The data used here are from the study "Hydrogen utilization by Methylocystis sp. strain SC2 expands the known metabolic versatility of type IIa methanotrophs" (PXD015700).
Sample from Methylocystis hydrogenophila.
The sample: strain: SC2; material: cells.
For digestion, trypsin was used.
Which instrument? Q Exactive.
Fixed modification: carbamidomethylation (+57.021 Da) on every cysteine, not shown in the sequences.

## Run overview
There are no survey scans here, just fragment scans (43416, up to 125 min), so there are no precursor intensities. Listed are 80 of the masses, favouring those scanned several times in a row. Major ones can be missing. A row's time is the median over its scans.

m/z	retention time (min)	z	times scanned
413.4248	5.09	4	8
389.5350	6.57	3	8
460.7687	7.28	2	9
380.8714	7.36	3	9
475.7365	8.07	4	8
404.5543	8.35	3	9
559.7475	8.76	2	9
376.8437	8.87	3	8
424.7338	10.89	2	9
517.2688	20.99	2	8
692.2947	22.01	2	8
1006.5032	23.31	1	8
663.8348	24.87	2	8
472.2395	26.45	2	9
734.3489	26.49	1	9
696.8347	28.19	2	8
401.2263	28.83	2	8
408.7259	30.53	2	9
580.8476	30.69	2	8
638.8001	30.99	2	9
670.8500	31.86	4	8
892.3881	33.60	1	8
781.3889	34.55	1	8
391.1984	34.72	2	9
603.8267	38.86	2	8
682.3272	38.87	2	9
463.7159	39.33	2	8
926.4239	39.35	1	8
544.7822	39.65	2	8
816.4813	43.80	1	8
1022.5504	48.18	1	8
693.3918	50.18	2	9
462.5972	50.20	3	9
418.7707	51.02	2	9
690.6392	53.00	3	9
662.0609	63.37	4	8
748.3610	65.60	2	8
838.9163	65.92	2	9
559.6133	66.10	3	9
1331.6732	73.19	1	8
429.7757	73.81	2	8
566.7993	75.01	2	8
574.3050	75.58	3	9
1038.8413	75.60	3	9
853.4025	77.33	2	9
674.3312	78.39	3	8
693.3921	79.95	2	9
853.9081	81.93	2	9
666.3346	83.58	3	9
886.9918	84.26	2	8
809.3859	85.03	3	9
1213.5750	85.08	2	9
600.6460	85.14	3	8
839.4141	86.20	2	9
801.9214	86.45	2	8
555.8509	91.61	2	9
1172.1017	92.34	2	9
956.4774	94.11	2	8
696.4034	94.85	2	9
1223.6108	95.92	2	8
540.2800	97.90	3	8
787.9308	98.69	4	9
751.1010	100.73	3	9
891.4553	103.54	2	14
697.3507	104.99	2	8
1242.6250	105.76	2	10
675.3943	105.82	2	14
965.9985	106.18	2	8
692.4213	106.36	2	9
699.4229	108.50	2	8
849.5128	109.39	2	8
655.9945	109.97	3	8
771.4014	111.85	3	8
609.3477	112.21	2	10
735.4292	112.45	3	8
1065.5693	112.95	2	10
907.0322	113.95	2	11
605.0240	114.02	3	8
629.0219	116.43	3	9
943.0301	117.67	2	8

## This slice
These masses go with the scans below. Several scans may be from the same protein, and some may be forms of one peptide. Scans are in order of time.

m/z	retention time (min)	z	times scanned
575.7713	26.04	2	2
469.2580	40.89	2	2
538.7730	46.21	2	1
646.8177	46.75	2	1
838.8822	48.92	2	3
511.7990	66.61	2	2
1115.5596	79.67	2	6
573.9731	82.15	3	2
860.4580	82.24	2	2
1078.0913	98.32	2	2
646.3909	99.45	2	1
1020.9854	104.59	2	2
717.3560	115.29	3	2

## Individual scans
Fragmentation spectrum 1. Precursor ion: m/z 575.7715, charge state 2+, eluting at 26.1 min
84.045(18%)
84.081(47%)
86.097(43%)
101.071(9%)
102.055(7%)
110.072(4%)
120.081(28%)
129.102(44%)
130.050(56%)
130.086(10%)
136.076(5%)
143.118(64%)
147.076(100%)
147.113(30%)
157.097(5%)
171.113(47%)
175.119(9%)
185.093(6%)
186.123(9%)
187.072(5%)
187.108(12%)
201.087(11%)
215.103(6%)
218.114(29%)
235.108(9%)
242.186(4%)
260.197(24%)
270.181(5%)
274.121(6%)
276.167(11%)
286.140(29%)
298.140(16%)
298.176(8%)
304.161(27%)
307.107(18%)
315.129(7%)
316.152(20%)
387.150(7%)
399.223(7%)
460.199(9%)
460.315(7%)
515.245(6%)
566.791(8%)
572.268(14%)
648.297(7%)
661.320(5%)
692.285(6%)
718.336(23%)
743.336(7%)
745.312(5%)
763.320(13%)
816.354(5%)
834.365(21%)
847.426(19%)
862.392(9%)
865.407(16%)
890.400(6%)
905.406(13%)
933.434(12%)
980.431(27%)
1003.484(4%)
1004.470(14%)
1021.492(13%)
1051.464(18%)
What each peak is: -
Best candidate: unassigned

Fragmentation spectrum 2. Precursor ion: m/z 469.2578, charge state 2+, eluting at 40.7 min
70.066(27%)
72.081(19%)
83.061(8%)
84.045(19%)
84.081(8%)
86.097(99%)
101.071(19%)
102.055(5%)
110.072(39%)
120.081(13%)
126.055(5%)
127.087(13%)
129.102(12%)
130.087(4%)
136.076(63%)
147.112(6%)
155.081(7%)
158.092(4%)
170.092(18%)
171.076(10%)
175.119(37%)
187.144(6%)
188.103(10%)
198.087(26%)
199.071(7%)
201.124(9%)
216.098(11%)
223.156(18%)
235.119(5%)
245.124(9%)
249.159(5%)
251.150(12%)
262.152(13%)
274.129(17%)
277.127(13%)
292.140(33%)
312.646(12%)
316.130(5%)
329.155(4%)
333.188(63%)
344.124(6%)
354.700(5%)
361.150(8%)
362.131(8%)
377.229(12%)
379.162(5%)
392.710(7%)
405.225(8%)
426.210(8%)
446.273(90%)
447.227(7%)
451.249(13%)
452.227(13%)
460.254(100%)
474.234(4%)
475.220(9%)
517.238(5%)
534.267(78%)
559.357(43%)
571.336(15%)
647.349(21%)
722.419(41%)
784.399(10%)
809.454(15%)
What each peak is:
m/z 175.119: y1 +R
m/z 262.152: y2 +S
m/z 333.188: y3 +A
m/z 446.273: y4 +L
m/z 559.357: y5 +L
m/z 722.419: y6 +Y
m/z 809.454: y7 +S
m/z 216.098: b2 +QS
m/z 379.162: b3 +Y
m/z 158.092: y1-NH3
m/z 245.124: y2-NH3
m/z 198.087: b2-H2O
m/z 199.071: b2-NH3
m/z 361.150: b3-H2O
m/z 362.131: b3-NH3
m/z 474.234: b4-H2O
m/z 475.220: b4-NH3
m/z 101.071: a1
m/z 188.103: a2
m/z 460.254: parent-H2O^2
m/z 84.045: Q-NH3 immonium
m/z 86.097: L/I immonium
m/z 136.076: Y immonium
Best candidate: QSYLLASR - confident

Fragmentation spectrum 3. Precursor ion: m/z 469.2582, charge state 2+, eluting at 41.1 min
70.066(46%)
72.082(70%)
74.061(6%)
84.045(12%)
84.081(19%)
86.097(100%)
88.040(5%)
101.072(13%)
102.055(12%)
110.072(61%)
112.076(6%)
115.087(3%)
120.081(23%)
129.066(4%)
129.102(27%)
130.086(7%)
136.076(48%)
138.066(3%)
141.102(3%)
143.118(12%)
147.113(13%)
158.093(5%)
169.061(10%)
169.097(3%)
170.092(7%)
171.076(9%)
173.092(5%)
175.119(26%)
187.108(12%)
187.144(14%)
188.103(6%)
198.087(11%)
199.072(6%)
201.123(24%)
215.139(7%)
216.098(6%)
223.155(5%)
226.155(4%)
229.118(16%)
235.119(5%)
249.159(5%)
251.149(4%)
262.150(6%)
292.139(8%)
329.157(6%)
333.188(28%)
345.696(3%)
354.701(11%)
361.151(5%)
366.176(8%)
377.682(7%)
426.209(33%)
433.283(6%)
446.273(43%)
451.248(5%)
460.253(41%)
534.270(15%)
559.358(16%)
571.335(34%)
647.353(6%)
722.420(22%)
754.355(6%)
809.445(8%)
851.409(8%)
The same precursor as scan 2 and at about the same time. The peaks in common include scan 2's b2, y1, y2, y3, y4, y5, y6 and y7.
What each peak is:
m/z 175.119: y1 +R
m/z 262.150: y2 +S
m/z 333.188: y3 +A
m/z 446.273: y4 +L
m/z 559.358: y5 +L
m/z 722.420: y6 +Y
m/z 809.445: y7 +S
m/z 216.098: b2 +QS
m/z 158.093: y1-NH3
m/z 198.087: b2-H2O
m/z 199.072: b2-NH3
m/z 361.151: b3-H2O
m/z 101.072: a1
m/z 188.103: a2
m/z 460.253: parent-H2O^2
m/z 84.045: Q-NH3 immonium
m/z 86.097: L/I immonium
m/z 136.076: Y immonium
Best candidate: QSYLLASR - confident

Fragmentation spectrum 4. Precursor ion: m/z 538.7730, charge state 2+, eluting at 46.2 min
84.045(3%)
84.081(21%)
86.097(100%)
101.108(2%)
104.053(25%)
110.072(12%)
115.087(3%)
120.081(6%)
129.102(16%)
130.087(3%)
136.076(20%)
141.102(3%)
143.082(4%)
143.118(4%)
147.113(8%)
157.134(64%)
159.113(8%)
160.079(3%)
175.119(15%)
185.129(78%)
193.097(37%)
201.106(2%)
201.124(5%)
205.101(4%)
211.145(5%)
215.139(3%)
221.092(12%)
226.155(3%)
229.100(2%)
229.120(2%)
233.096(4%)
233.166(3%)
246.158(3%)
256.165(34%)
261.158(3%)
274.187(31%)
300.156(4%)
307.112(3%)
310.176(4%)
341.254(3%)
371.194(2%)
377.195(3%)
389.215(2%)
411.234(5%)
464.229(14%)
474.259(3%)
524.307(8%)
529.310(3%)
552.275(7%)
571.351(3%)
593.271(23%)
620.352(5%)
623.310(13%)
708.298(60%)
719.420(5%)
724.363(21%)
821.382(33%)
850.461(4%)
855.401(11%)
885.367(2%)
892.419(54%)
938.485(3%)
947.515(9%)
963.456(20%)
What each peak is:
m/z 175.119: y1 +R
m/z 246.158: y2 +A
m/z 377.195: y3 +M
m/z 464.229: y4 +S
m/z 593.271: y5 +E
m/z 708.298: y6 +D
m/z 821.382: y7 +L
m/z 892.419: y8 +A
m/z 963.456: y9 +A
m/z 185.129: b2 +LA
m/z 256.165: b3 +A
m/z 157.134: a2
m/z 115.087: internal AA-CO
m/z 143.082: internal AA
m/z 201.124: internal LD-CO
m/z 229.120: internal LD
m/z 300.156: internal ALD
m/z 371.194: internal AALD
m/z 84.045: E-H2O immonium
m/z 86.097: L/I immonium
m/z 104.053: M immonium
Best candidate: LAALDESMAR - confident
Probable co-eluting peptide: GYMTAYDVR, 2+, precursor 538.25. Ions: b2 221.092, y2 274.187, y3 389.215, y4 552.275, y5 623.310, y6 724.363, y7 855.401

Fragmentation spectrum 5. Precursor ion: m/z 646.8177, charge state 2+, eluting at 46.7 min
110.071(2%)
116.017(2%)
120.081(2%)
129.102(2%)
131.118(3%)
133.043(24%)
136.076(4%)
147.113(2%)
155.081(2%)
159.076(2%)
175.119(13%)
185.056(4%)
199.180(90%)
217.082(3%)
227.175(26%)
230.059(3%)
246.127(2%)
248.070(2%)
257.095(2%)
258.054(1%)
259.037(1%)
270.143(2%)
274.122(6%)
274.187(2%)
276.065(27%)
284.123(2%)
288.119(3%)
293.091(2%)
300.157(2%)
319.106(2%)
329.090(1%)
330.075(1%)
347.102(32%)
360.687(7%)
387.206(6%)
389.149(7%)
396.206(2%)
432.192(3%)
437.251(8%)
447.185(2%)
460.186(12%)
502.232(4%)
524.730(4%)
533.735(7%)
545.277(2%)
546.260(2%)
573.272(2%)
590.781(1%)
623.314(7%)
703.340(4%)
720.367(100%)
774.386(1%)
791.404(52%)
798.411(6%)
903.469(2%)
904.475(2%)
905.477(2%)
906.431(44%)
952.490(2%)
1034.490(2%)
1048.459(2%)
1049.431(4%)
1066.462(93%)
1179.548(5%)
What each peak is:
m/z 175.119: y1 +R
m/z 274.187: y2 +V
m/z 437.251: y3 +Y
m/z 623.314: y5 +GE
m/z 720.367: y6 +P
m/z 360.687: y6^2
m/z 791.404: y7 +A
m/z 396.206: y7^2
m/z 906.431: y8 +D
m/z 1066.462: y9 +C
m/z 533.735: y9^2
m/z 1179.548: y10 +I
m/z 227.175: b2 +II
m/z 387.206: b3 +C
m/z 502.232: b4 +D
m/z 573.272: b5 +A
m/z 703.340: y6-NH3
m/z 1048.459: y9-H2O
m/z 1049.431: y9-NH3
m/z 524.730: y9-H2O^2
m/z 199.180: a2
m/z 545.277: a5
m/z 155.081: internal PG
m/z 246.127: internal IC-CO
m/z 248.070: internal CD-CO
m/z 274.122: internal IC
m/z 276.065: internal CD
m/z 284.123: internal DAP
m/z 347.102: internal CDA
m/z 389.149: internal ICD
m/z 447.185: internal PGEY
m/z 460.186: internal ICDA
m/z 133.043: C(cam) immonium
m/z 136.076: Y immonium
Best candidate: IICDAPGEYVR - confident

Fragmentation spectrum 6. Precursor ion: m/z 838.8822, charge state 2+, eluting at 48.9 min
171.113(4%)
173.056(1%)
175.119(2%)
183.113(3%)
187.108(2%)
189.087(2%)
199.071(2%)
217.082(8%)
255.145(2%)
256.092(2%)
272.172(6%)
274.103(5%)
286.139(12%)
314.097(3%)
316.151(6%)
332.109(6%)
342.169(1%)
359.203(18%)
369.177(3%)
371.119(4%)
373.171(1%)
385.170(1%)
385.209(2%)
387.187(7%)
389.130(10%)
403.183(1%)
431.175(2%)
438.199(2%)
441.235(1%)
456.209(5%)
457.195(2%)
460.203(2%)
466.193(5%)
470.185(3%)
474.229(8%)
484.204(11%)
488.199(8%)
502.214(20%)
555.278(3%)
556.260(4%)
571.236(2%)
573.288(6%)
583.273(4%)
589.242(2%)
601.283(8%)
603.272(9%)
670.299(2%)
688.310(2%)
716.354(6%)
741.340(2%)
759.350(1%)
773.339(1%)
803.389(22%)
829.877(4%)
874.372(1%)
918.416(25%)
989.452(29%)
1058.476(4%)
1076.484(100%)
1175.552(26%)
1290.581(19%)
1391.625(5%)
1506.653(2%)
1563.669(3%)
What each peak is: -
Best candidate: not identified

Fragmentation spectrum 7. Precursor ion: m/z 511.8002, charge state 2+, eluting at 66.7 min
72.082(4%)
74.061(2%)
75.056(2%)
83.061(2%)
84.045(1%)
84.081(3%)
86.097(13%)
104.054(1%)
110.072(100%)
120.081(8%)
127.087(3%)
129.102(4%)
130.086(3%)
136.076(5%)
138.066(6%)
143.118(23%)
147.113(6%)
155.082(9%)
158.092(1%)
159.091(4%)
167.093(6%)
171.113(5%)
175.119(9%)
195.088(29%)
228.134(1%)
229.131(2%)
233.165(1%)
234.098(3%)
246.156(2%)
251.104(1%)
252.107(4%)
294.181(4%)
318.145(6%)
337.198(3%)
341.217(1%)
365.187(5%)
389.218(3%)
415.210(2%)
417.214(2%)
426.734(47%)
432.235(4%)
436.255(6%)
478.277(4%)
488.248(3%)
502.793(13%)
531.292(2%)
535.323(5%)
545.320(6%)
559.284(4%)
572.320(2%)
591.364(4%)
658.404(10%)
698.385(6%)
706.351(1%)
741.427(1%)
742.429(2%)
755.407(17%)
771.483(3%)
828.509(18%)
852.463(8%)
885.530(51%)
What each peak is:
m/z 175.119: y1 +R
m/z 246.156: y2 +A
m/z 432.235: y3 +W
m/z 545.320: y4 +L
m/z 658.404: y5 +L
m/z 771.483: y6 +L
m/z 828.509: y7 +G
m/z 885.530: y8 +G
m/z 195.088: b2 +HG
m/z 252.107: b3 +G
m/z 478.277: b5 +LL
m/z 591.364: b6 +L
m/z 158.092: y1-NH3
m/z 229.131: y2-NH3
m/z 415.210: y3-NH3
m/z 234.098: b3-H2O
m/z 167.093: a2
m/z 502.793: parent-H2O^2
m/z 143.118: internal GL-CO
m/z 171.113: internal GL
m/z 228.134: internal GGL
m/z 341.217: internal GGLL
m/z 86.097: L/I immonium
m/z 110.072: H immonium
m/z 159.091: W immonium
Best candidate: HGGLLLWAR - confident

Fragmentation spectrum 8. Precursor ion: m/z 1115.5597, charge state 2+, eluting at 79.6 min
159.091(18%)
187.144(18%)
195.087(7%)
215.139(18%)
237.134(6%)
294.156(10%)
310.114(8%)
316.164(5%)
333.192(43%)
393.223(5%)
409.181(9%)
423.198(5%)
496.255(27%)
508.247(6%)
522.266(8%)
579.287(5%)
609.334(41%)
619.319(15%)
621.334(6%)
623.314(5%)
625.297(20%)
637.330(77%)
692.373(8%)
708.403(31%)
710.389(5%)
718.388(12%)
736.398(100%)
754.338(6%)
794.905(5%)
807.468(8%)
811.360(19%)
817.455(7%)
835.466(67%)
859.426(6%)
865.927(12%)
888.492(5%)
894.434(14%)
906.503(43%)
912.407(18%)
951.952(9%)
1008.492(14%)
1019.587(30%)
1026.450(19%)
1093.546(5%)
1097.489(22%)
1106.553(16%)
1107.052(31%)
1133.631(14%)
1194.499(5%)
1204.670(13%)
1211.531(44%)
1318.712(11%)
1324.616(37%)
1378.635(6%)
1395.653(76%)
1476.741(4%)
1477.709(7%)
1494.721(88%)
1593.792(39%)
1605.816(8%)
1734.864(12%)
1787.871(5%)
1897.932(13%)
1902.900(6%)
What each peak is: -
Best candidate: not identified

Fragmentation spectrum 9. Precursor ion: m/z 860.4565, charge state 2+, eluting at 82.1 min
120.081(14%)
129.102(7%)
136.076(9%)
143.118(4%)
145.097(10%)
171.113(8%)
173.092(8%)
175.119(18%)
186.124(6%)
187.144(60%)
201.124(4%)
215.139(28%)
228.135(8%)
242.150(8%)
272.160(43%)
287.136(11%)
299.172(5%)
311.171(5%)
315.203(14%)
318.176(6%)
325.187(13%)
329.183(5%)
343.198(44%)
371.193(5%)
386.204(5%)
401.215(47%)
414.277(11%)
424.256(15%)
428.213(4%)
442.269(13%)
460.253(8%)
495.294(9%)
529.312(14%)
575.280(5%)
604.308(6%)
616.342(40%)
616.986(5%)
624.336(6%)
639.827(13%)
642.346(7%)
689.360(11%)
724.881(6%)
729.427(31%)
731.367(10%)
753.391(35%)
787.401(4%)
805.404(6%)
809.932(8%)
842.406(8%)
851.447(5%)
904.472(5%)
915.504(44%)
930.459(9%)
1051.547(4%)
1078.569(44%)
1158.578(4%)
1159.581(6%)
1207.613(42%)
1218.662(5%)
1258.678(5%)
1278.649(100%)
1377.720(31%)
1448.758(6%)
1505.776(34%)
What each peak is:
m/z 175.119: y1 +R
m/z 401.215: y3 +PE
m/z 529.312: y4 +K
m/z 616.342: y5 +S
m/z 729.427: y6 +L
m/z 915.504: y7 +W
m/z 1078.569: y8 +Y
m/z 1207.613: y9 +E
m/z 604.308: y9^2
m/z 1278.649: y10 +A
m/z 639.827: y10^2
m/z 1377.720: y11 +V
m/z 689.360: y11^2
m/z 1448.758: y12 +A
m/z 724.881: y12^2
m/z 1505.776: y13 +G
m/z 753.391: y13^2
m/z 809.932: y14^2 +L
m/z 215.139: b2 +TL
m/z 272.160: b3 +G
m/z 343.198: b4 +A
m/z 442.269: b5 +V
m/z 642.346: b7 +AE
m/z 805.404: b8 +Y
m/z 287.136: y2-NH3
m/z 325.187: b4-H2O
m/z 424.256: b5-H2O
m/z 495.294: b6-H2O
m/z 624.336: b7-H2O
m/z 787.401: b8-H2O
m/z 187.144: a2
m/z 315.203: a4
m/z 851.447: parent-H2O^2
m/z 143.118: internal LG-CO
m/z 171.113: internal LG
m/z 201.124: internal LS
m/z 228.135: internal GAV
m/z 242.150: internal LGA
m/z 299.172: internal GAVA
m/z 371.193: internal AVAE
m/z 136.076: Y immonium
Best candidate: TLGAVAEYWLSKPER - confident

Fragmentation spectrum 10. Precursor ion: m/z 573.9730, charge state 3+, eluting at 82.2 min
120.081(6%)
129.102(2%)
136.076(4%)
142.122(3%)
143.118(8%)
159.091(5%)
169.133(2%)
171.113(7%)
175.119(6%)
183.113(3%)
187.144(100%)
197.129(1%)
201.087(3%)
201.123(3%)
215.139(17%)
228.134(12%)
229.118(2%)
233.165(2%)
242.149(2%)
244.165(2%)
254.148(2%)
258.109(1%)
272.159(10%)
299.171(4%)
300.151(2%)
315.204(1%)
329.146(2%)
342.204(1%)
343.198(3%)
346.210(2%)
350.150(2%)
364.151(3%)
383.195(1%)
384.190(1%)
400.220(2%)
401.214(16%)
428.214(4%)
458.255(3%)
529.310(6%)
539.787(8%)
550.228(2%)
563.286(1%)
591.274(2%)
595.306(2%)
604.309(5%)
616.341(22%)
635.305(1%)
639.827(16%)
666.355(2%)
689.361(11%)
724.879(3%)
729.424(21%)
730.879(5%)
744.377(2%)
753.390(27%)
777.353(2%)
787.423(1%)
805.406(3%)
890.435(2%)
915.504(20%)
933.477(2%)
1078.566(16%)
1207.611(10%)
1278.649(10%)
The same neutral mass as scan 9, at another charge and at about the same time. Recurring here: that scan's y8, y9, y9^2, y10, y10^2, y11^2, y12^2 and y13^2.
What each peak is:
m/z 175.119: y1 +R
m/z 401.214: y3 +PE
m/z 529.310: y4 +K
m/z 616.341: y5 +S
m/z 729.424: y6 +L
m/z 915.504: y7 +W
m/z 458.255: y7^2
m/z 1078.566: y8 +Y
m/z 539.787: y8^2
m/z 1207.611: y9 +E
m/z 604.309: y9^2
m/z 1278.649: y10 +A
m/z 639.827: y10^2
m/z 689.361: y11^2 +V
m/z 724.879: y12^2 +A
m/z 753.390: y13^2 +G
m/z 215.139: b2 +TL
m/z 272.159: b3 +G
m/z 343.198: b4 +A
m/z 805.406: b8
m/z 384.190: y3-NH3
m/z 595.306: y9-H2O^2
m/z 197.129: b2-H2O
m/z 254.148: b3-H2O
m/z 187.144: a2
m/z 244.165: a3
m/z 315.204: a4
m/z 143.118: internal LG-CO
m/z 171.113: internal LG
m/z 183.113: internal LS-H2O
m/z 201.087: internal AE
m/z 201.123: internal LS
m/z 228.134: internal GAV
m/z 242.149: internal LGA
m/z 299.171: internal GAVA
m/z 350.150: internal YW
m/z 364.151: internal AEY
m/z 550.228: internal AEYW
m/z 136.076: Y immonium
m/z 159.091: W immonium
Best candidate: TLGAVAEYWLSKPER - confident

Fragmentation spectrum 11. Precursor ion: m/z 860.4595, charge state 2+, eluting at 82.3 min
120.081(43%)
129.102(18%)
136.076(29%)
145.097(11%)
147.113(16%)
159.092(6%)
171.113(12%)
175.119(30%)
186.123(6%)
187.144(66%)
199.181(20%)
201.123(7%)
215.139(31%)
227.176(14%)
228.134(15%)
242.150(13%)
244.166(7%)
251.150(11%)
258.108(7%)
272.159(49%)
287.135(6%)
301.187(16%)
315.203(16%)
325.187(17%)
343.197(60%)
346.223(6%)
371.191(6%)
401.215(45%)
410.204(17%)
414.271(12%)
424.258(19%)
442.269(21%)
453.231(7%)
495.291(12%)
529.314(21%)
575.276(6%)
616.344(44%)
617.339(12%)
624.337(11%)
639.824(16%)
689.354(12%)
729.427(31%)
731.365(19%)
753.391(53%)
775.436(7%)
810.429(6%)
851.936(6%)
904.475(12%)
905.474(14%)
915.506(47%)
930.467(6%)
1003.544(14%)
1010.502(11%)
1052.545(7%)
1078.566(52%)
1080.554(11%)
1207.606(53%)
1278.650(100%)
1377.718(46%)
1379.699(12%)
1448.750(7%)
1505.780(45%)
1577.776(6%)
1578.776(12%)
Same precursor as scan 9 and at about the same time. Shared peaks include that scan's y9, y10, y10^2, y11, y11^2, y12, y13 and y13^2.
What each peak is:
m/z 175.119: y1 +R
m/z 401.215: y3 +PE
m/z 529.314: y4 +K
m/z 616.344: y5 +S
m/z 729.427: y6 +L
m/z 915.506: y7 +W
m/z 1078.566: y8 +Y
m/z 1207.606: y9 +E
m/z 1278.650: y10 +A
m/z 639.824: y10^2
m/z 1377.718: y11 +V
m/z 689.354: y11^2
m/z 1448.750: y12 +A
m/z 1505.780: y13 +G
m/z 753.391: y13^2
m/z 215.139: b2 +TL
m/z 272.159: b3 +G
m/z 343.197: b4 +A
m/z 442.269: b5 +V
m/z 287.135: y2-NH3
m/z 325.187: b4-H2O
m/z 424.258: b5-H2O
m/z 495.291: b6-H2O
m/z 624.337: b7-H2O
m/z 187.144: a2
m/z 244.166: a3
m/z 315.203: a4
m/z 414.271: a5
m/z 851.936: parent-NH3^2
m/z 171.113: internal LG
m/z 201.123: internal LS
m/z 228.134: internal GAV
m/z 242.150: internal LGA
m/z 371.191: internal AVAE
m/z 136.076: Y immonium
m/z 159.092: W immonium
Best candidate: TLGAVAEYWLSKPER - confident

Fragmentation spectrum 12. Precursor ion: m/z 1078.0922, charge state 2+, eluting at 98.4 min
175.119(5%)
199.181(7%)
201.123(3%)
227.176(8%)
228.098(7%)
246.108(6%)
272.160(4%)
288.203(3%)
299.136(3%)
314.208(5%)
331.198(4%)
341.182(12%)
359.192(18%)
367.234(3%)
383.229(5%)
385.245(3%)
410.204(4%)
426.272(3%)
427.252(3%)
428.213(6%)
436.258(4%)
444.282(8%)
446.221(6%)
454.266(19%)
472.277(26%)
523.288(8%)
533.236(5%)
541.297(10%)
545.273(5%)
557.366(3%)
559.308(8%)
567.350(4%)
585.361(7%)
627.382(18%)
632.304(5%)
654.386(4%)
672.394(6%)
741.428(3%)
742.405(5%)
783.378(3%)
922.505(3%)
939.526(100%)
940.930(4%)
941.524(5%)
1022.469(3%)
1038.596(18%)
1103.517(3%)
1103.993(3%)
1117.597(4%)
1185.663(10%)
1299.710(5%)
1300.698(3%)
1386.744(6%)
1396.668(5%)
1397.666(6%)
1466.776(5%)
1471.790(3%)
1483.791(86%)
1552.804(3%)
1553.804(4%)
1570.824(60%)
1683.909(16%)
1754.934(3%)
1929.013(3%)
What each peak is:
m/z 175.119: y1 +R
m/z 288.203: y2 +L
m/z 627.382: y5 +PEL
m/z 741.428: y6 +N
m/z 939.526: y8 +PT
m/z 1038.596: y9 +V
m/z 1185.663: y10 +F
m/z 1299.710: y11 +N
m/z 1386.744: y12 +S
m/z 1483.791: y13 +P
m/z 742.405: y13^2
m/z 1570.824: y14 +S
m/z 1683.909: y15 +I
m/z 1754.934: y16 +A
m/z 1929.013: y18 +SS
m/z 227.176: b2 +LI
m/z 314.208: b3 +S
m/z 472.277: b5 +SA
m/z 585.361: b6 +I
m/z 672.394: b7 +S
m/z 1117.597: b11
m/z 922.505: y8-NH3
m/z 1466.776: y13-NH3
m/z 1552.804: y14-H2O
m/z 1553.804: y14-NH3
m/z 383.229: b4-H2O
m/z 454.266: b5-H2O
m/z 567.350: b6-H2O
m/z 654.386: b7-H2O
m/z 199.181: a2
m/z 444.282: a5
m/z 557.366: a6
m/z 201.123: internal IS
m/z 228.098: internal SSA-H2O
m/z 246.108: internal SSA
m/z 272.160: internal SAI
m/z 299.136: internal PSN
m/z 359.192: internal ISSA
m/z 410.204: internal PTNP
m/z 545.273: internal PSNFV
Best candidate: LISSAISPSNFVPTNPELLR - confident

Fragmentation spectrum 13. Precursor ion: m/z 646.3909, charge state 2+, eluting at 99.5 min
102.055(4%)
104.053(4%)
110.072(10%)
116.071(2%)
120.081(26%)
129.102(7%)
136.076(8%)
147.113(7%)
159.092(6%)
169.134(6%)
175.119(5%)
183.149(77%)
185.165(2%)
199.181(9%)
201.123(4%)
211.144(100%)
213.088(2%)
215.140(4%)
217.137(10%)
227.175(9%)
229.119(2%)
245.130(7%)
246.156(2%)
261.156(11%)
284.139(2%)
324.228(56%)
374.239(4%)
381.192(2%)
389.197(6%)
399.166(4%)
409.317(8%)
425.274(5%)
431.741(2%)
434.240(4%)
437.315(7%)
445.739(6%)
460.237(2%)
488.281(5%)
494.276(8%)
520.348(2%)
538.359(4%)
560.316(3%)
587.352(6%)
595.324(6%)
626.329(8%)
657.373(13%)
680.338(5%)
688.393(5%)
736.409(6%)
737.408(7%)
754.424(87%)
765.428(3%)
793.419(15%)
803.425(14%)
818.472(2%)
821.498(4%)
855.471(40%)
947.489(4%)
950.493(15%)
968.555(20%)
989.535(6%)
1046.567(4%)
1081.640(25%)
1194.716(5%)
What each peak is:
m/z 147.113: y1 +K
m/z 261.156: y2 +N
m/z 374.239: y3 +I
m/z 560.316: y4 +W
m/z 657.373: y5 +P
m/z 754.424: y6 +P
m/z 855.471: y7 +T
m/z 968.555: y8 +I
m/z 1081.640: y9 +L
m/z 1194.716: y10 +L
m/z 211.144: b2 +PL
m/z 324.228: b3 +L
m/z 437.315: b4 +I
m/z 538.359: b5 +T
m/z 129.102: y1-H2O
m/z 520.348: b5-H2O
m/z 183.149: a2
m/z 409.317: a4
m/z 199.181: internal LL-CO
m/z 215.140: internal IT
m/z 227.175: internal LL
m/z 284.139: internal PW
m/z 381.192: internal PPW
m/z 425.274: internal LITP
m/z 494.276: internal PPWI
m/z 159.092: W immonium
Best candidate: PLLITPPWINK - confident

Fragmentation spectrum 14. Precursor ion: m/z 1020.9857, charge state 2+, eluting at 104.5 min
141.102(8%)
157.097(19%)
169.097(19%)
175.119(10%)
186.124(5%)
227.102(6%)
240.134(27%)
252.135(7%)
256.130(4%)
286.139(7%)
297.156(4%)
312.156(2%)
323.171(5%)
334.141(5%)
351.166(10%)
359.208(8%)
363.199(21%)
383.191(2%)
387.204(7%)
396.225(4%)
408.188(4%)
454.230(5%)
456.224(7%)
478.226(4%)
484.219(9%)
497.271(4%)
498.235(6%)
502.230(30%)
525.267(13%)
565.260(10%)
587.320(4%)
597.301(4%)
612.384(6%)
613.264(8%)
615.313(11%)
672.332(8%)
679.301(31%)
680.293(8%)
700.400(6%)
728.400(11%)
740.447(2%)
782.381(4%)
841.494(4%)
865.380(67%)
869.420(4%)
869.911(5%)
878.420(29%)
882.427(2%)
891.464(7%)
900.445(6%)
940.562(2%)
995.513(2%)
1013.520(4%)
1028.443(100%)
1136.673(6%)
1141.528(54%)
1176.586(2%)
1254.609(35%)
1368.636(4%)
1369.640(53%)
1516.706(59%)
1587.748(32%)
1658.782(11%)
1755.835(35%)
What each peak is:
m/z 175.119: y1 +R
m/z 363.199: y3 +ST
m/z 478.226: y4 +D
m/z 565.260: y5 +S
m/z 679.301: y6 +N
m/z 865.380: y7 +W
m/z 1028.443: y8 +Y
m/z 1141.528: y9 +L
m/z 1254.609: y10 +L
m/z 1369.640: y11 +D
m/z 1516.706: y12 +F
m/z 1587.748: y13 +A
m/z 1658.782: y14 +A
m/z 1755.835: y15 +P
m/z 878.420: y15^2
m/z 157.097: b2 +GV
m/z 286.139: b3 +E
m/z 383.191: b4 +P
m/z 454.230: b5 +A
m/z 525.267: b6 +A
m/z 672.332: b7 +F
m/z 900.445: b9 +DL
m/z 1176.586: b11 +LY
m/z 869.420: y15-H2O^2
m/z 869.911: y15-NH3^2
m/z 882.427: b9-H2O
m/z 995.513: b10-H2O
m/z 497.271: a6
m/z 141.102: internal PA-CO
m/z 169.097: internal PA
m/z 227.102: internal EP
m/z 240.134: internal PAA
m/z 334.141: internal AFD
m/z 387.204: internal PAAF
m/z 502.230: internal PAAFD
m/z 615.313: internal PAAFDL
Best candidate: GVEPAAFDLLYWNSDSTR - confident

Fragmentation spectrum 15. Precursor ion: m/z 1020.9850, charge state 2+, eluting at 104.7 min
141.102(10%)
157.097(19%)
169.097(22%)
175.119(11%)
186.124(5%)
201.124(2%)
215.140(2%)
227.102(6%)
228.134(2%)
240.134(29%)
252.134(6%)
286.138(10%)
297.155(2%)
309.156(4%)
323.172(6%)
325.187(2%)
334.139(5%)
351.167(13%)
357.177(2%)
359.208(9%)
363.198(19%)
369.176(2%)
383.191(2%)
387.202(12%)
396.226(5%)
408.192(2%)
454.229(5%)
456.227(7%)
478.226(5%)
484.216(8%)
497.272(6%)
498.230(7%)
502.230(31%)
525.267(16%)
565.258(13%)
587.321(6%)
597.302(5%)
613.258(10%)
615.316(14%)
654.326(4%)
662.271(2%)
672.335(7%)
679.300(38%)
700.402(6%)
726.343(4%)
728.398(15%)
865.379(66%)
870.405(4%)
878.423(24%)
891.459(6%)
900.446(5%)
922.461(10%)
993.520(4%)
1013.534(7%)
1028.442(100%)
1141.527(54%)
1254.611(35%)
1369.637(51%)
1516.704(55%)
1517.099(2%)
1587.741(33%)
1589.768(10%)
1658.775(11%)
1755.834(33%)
Same precursor as scan 14 and at about the same time. Shared peaks include that scan's y9, y10, y11, y12, y13, y14, y15 and y15^2.
What each peak is:
m/z 175.119: y1 +R
m/z 363.198: y3 +ST
m/z 478.226: y4 +D
m/z 565.258: y5 +S
m/z 679.300: y6 +N
m/z 865.379: y7 +W
m/z 1028.442: y8 +Y
m/z 1141.527: y9 +L
m/z 1254.611: y10 +L
m/z 1369.637: y11 +D
m/z 1516.704: y12 +F
m/z 1587.741: y13 +A
m/z 1658.775: y14 +A
m/z 1755.834: y15 +P
m/z 878.423: y15^2
m/z 157.097: b2 +GV
m/z 286.138: b3 +E
m/z 383.191: b4 +P
m/z 454.229: b5 +A
m/z 525.267: b6 +A
m/z 672.335: b7 +F
m/z 900.446: b9 +DL
m/z 1013.534: b10 +L
m/z 662.271: y6-NH3
m/z 654.326: b7-H2O
m/z 497.272: a6
m/z 141.102: internal PA-CO
m/z 169.097: internal PA
m/z 227.102: internal EP
m/z 240.134: internal PAA
m/z 334.139: internal AFD
m/z 369.176: internal EPAA
m/z 387.202: internal PAAF
m/z 502.230: internal PAAFD
m/z 615.316: internal PAAFDL
Best candidate: GVEPAAFDLLYWNSDSTR - confident

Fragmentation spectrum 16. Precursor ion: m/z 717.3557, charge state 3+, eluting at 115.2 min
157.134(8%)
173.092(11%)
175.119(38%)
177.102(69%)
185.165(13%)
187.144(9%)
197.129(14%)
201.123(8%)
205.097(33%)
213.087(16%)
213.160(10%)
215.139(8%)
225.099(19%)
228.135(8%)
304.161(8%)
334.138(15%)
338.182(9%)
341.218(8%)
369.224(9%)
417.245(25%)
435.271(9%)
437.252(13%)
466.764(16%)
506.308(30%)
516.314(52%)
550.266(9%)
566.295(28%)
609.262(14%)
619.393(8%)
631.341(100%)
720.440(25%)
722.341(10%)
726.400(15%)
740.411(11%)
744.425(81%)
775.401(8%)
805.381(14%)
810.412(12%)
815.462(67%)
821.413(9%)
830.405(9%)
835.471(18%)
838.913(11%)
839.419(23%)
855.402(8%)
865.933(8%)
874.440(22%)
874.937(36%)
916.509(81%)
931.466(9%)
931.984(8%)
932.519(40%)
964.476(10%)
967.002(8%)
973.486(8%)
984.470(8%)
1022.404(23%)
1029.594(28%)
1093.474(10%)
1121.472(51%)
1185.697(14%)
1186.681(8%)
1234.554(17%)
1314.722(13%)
What each peak is: -
Best candidate: not identified

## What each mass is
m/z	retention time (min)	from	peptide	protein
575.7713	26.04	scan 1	unknown	-
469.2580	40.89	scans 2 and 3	QSYLLASR	phaC
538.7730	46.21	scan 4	LAALDESMAR	phaC
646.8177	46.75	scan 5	IICDAPGEYVR	phaC
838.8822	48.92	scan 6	unknown	-
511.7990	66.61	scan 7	HGGLLLWAR	DUF1269 domain-containing protein (A0A3G8M2U8)
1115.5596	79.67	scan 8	unknown	-
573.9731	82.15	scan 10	TLGAVAEYWLSKPER	phaC
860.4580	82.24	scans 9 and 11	TLGAVAEYWLSKPER	phaC
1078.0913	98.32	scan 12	LISSAISPSNFVPTNPELLR	phaC
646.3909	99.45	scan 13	PLLITPPWINK	phaC
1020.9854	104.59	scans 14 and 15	GVEPAAFDLLYWNSDSTR	phaC
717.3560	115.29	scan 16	unknown	-

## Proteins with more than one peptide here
- Scans 2, 3, 4, 5, 9, 10, 11, 12, 13, 14 and 15: 7 peptides of Class I poly(R)-hydroxyalkanoic acid synthase (phaC, A0A3G8M0J8, Methylocystis rosea). These scans cover residues 134-148, 205-212, 238-257, 331-341, 459-468, 501-518 and 661-671 of its 674 residues.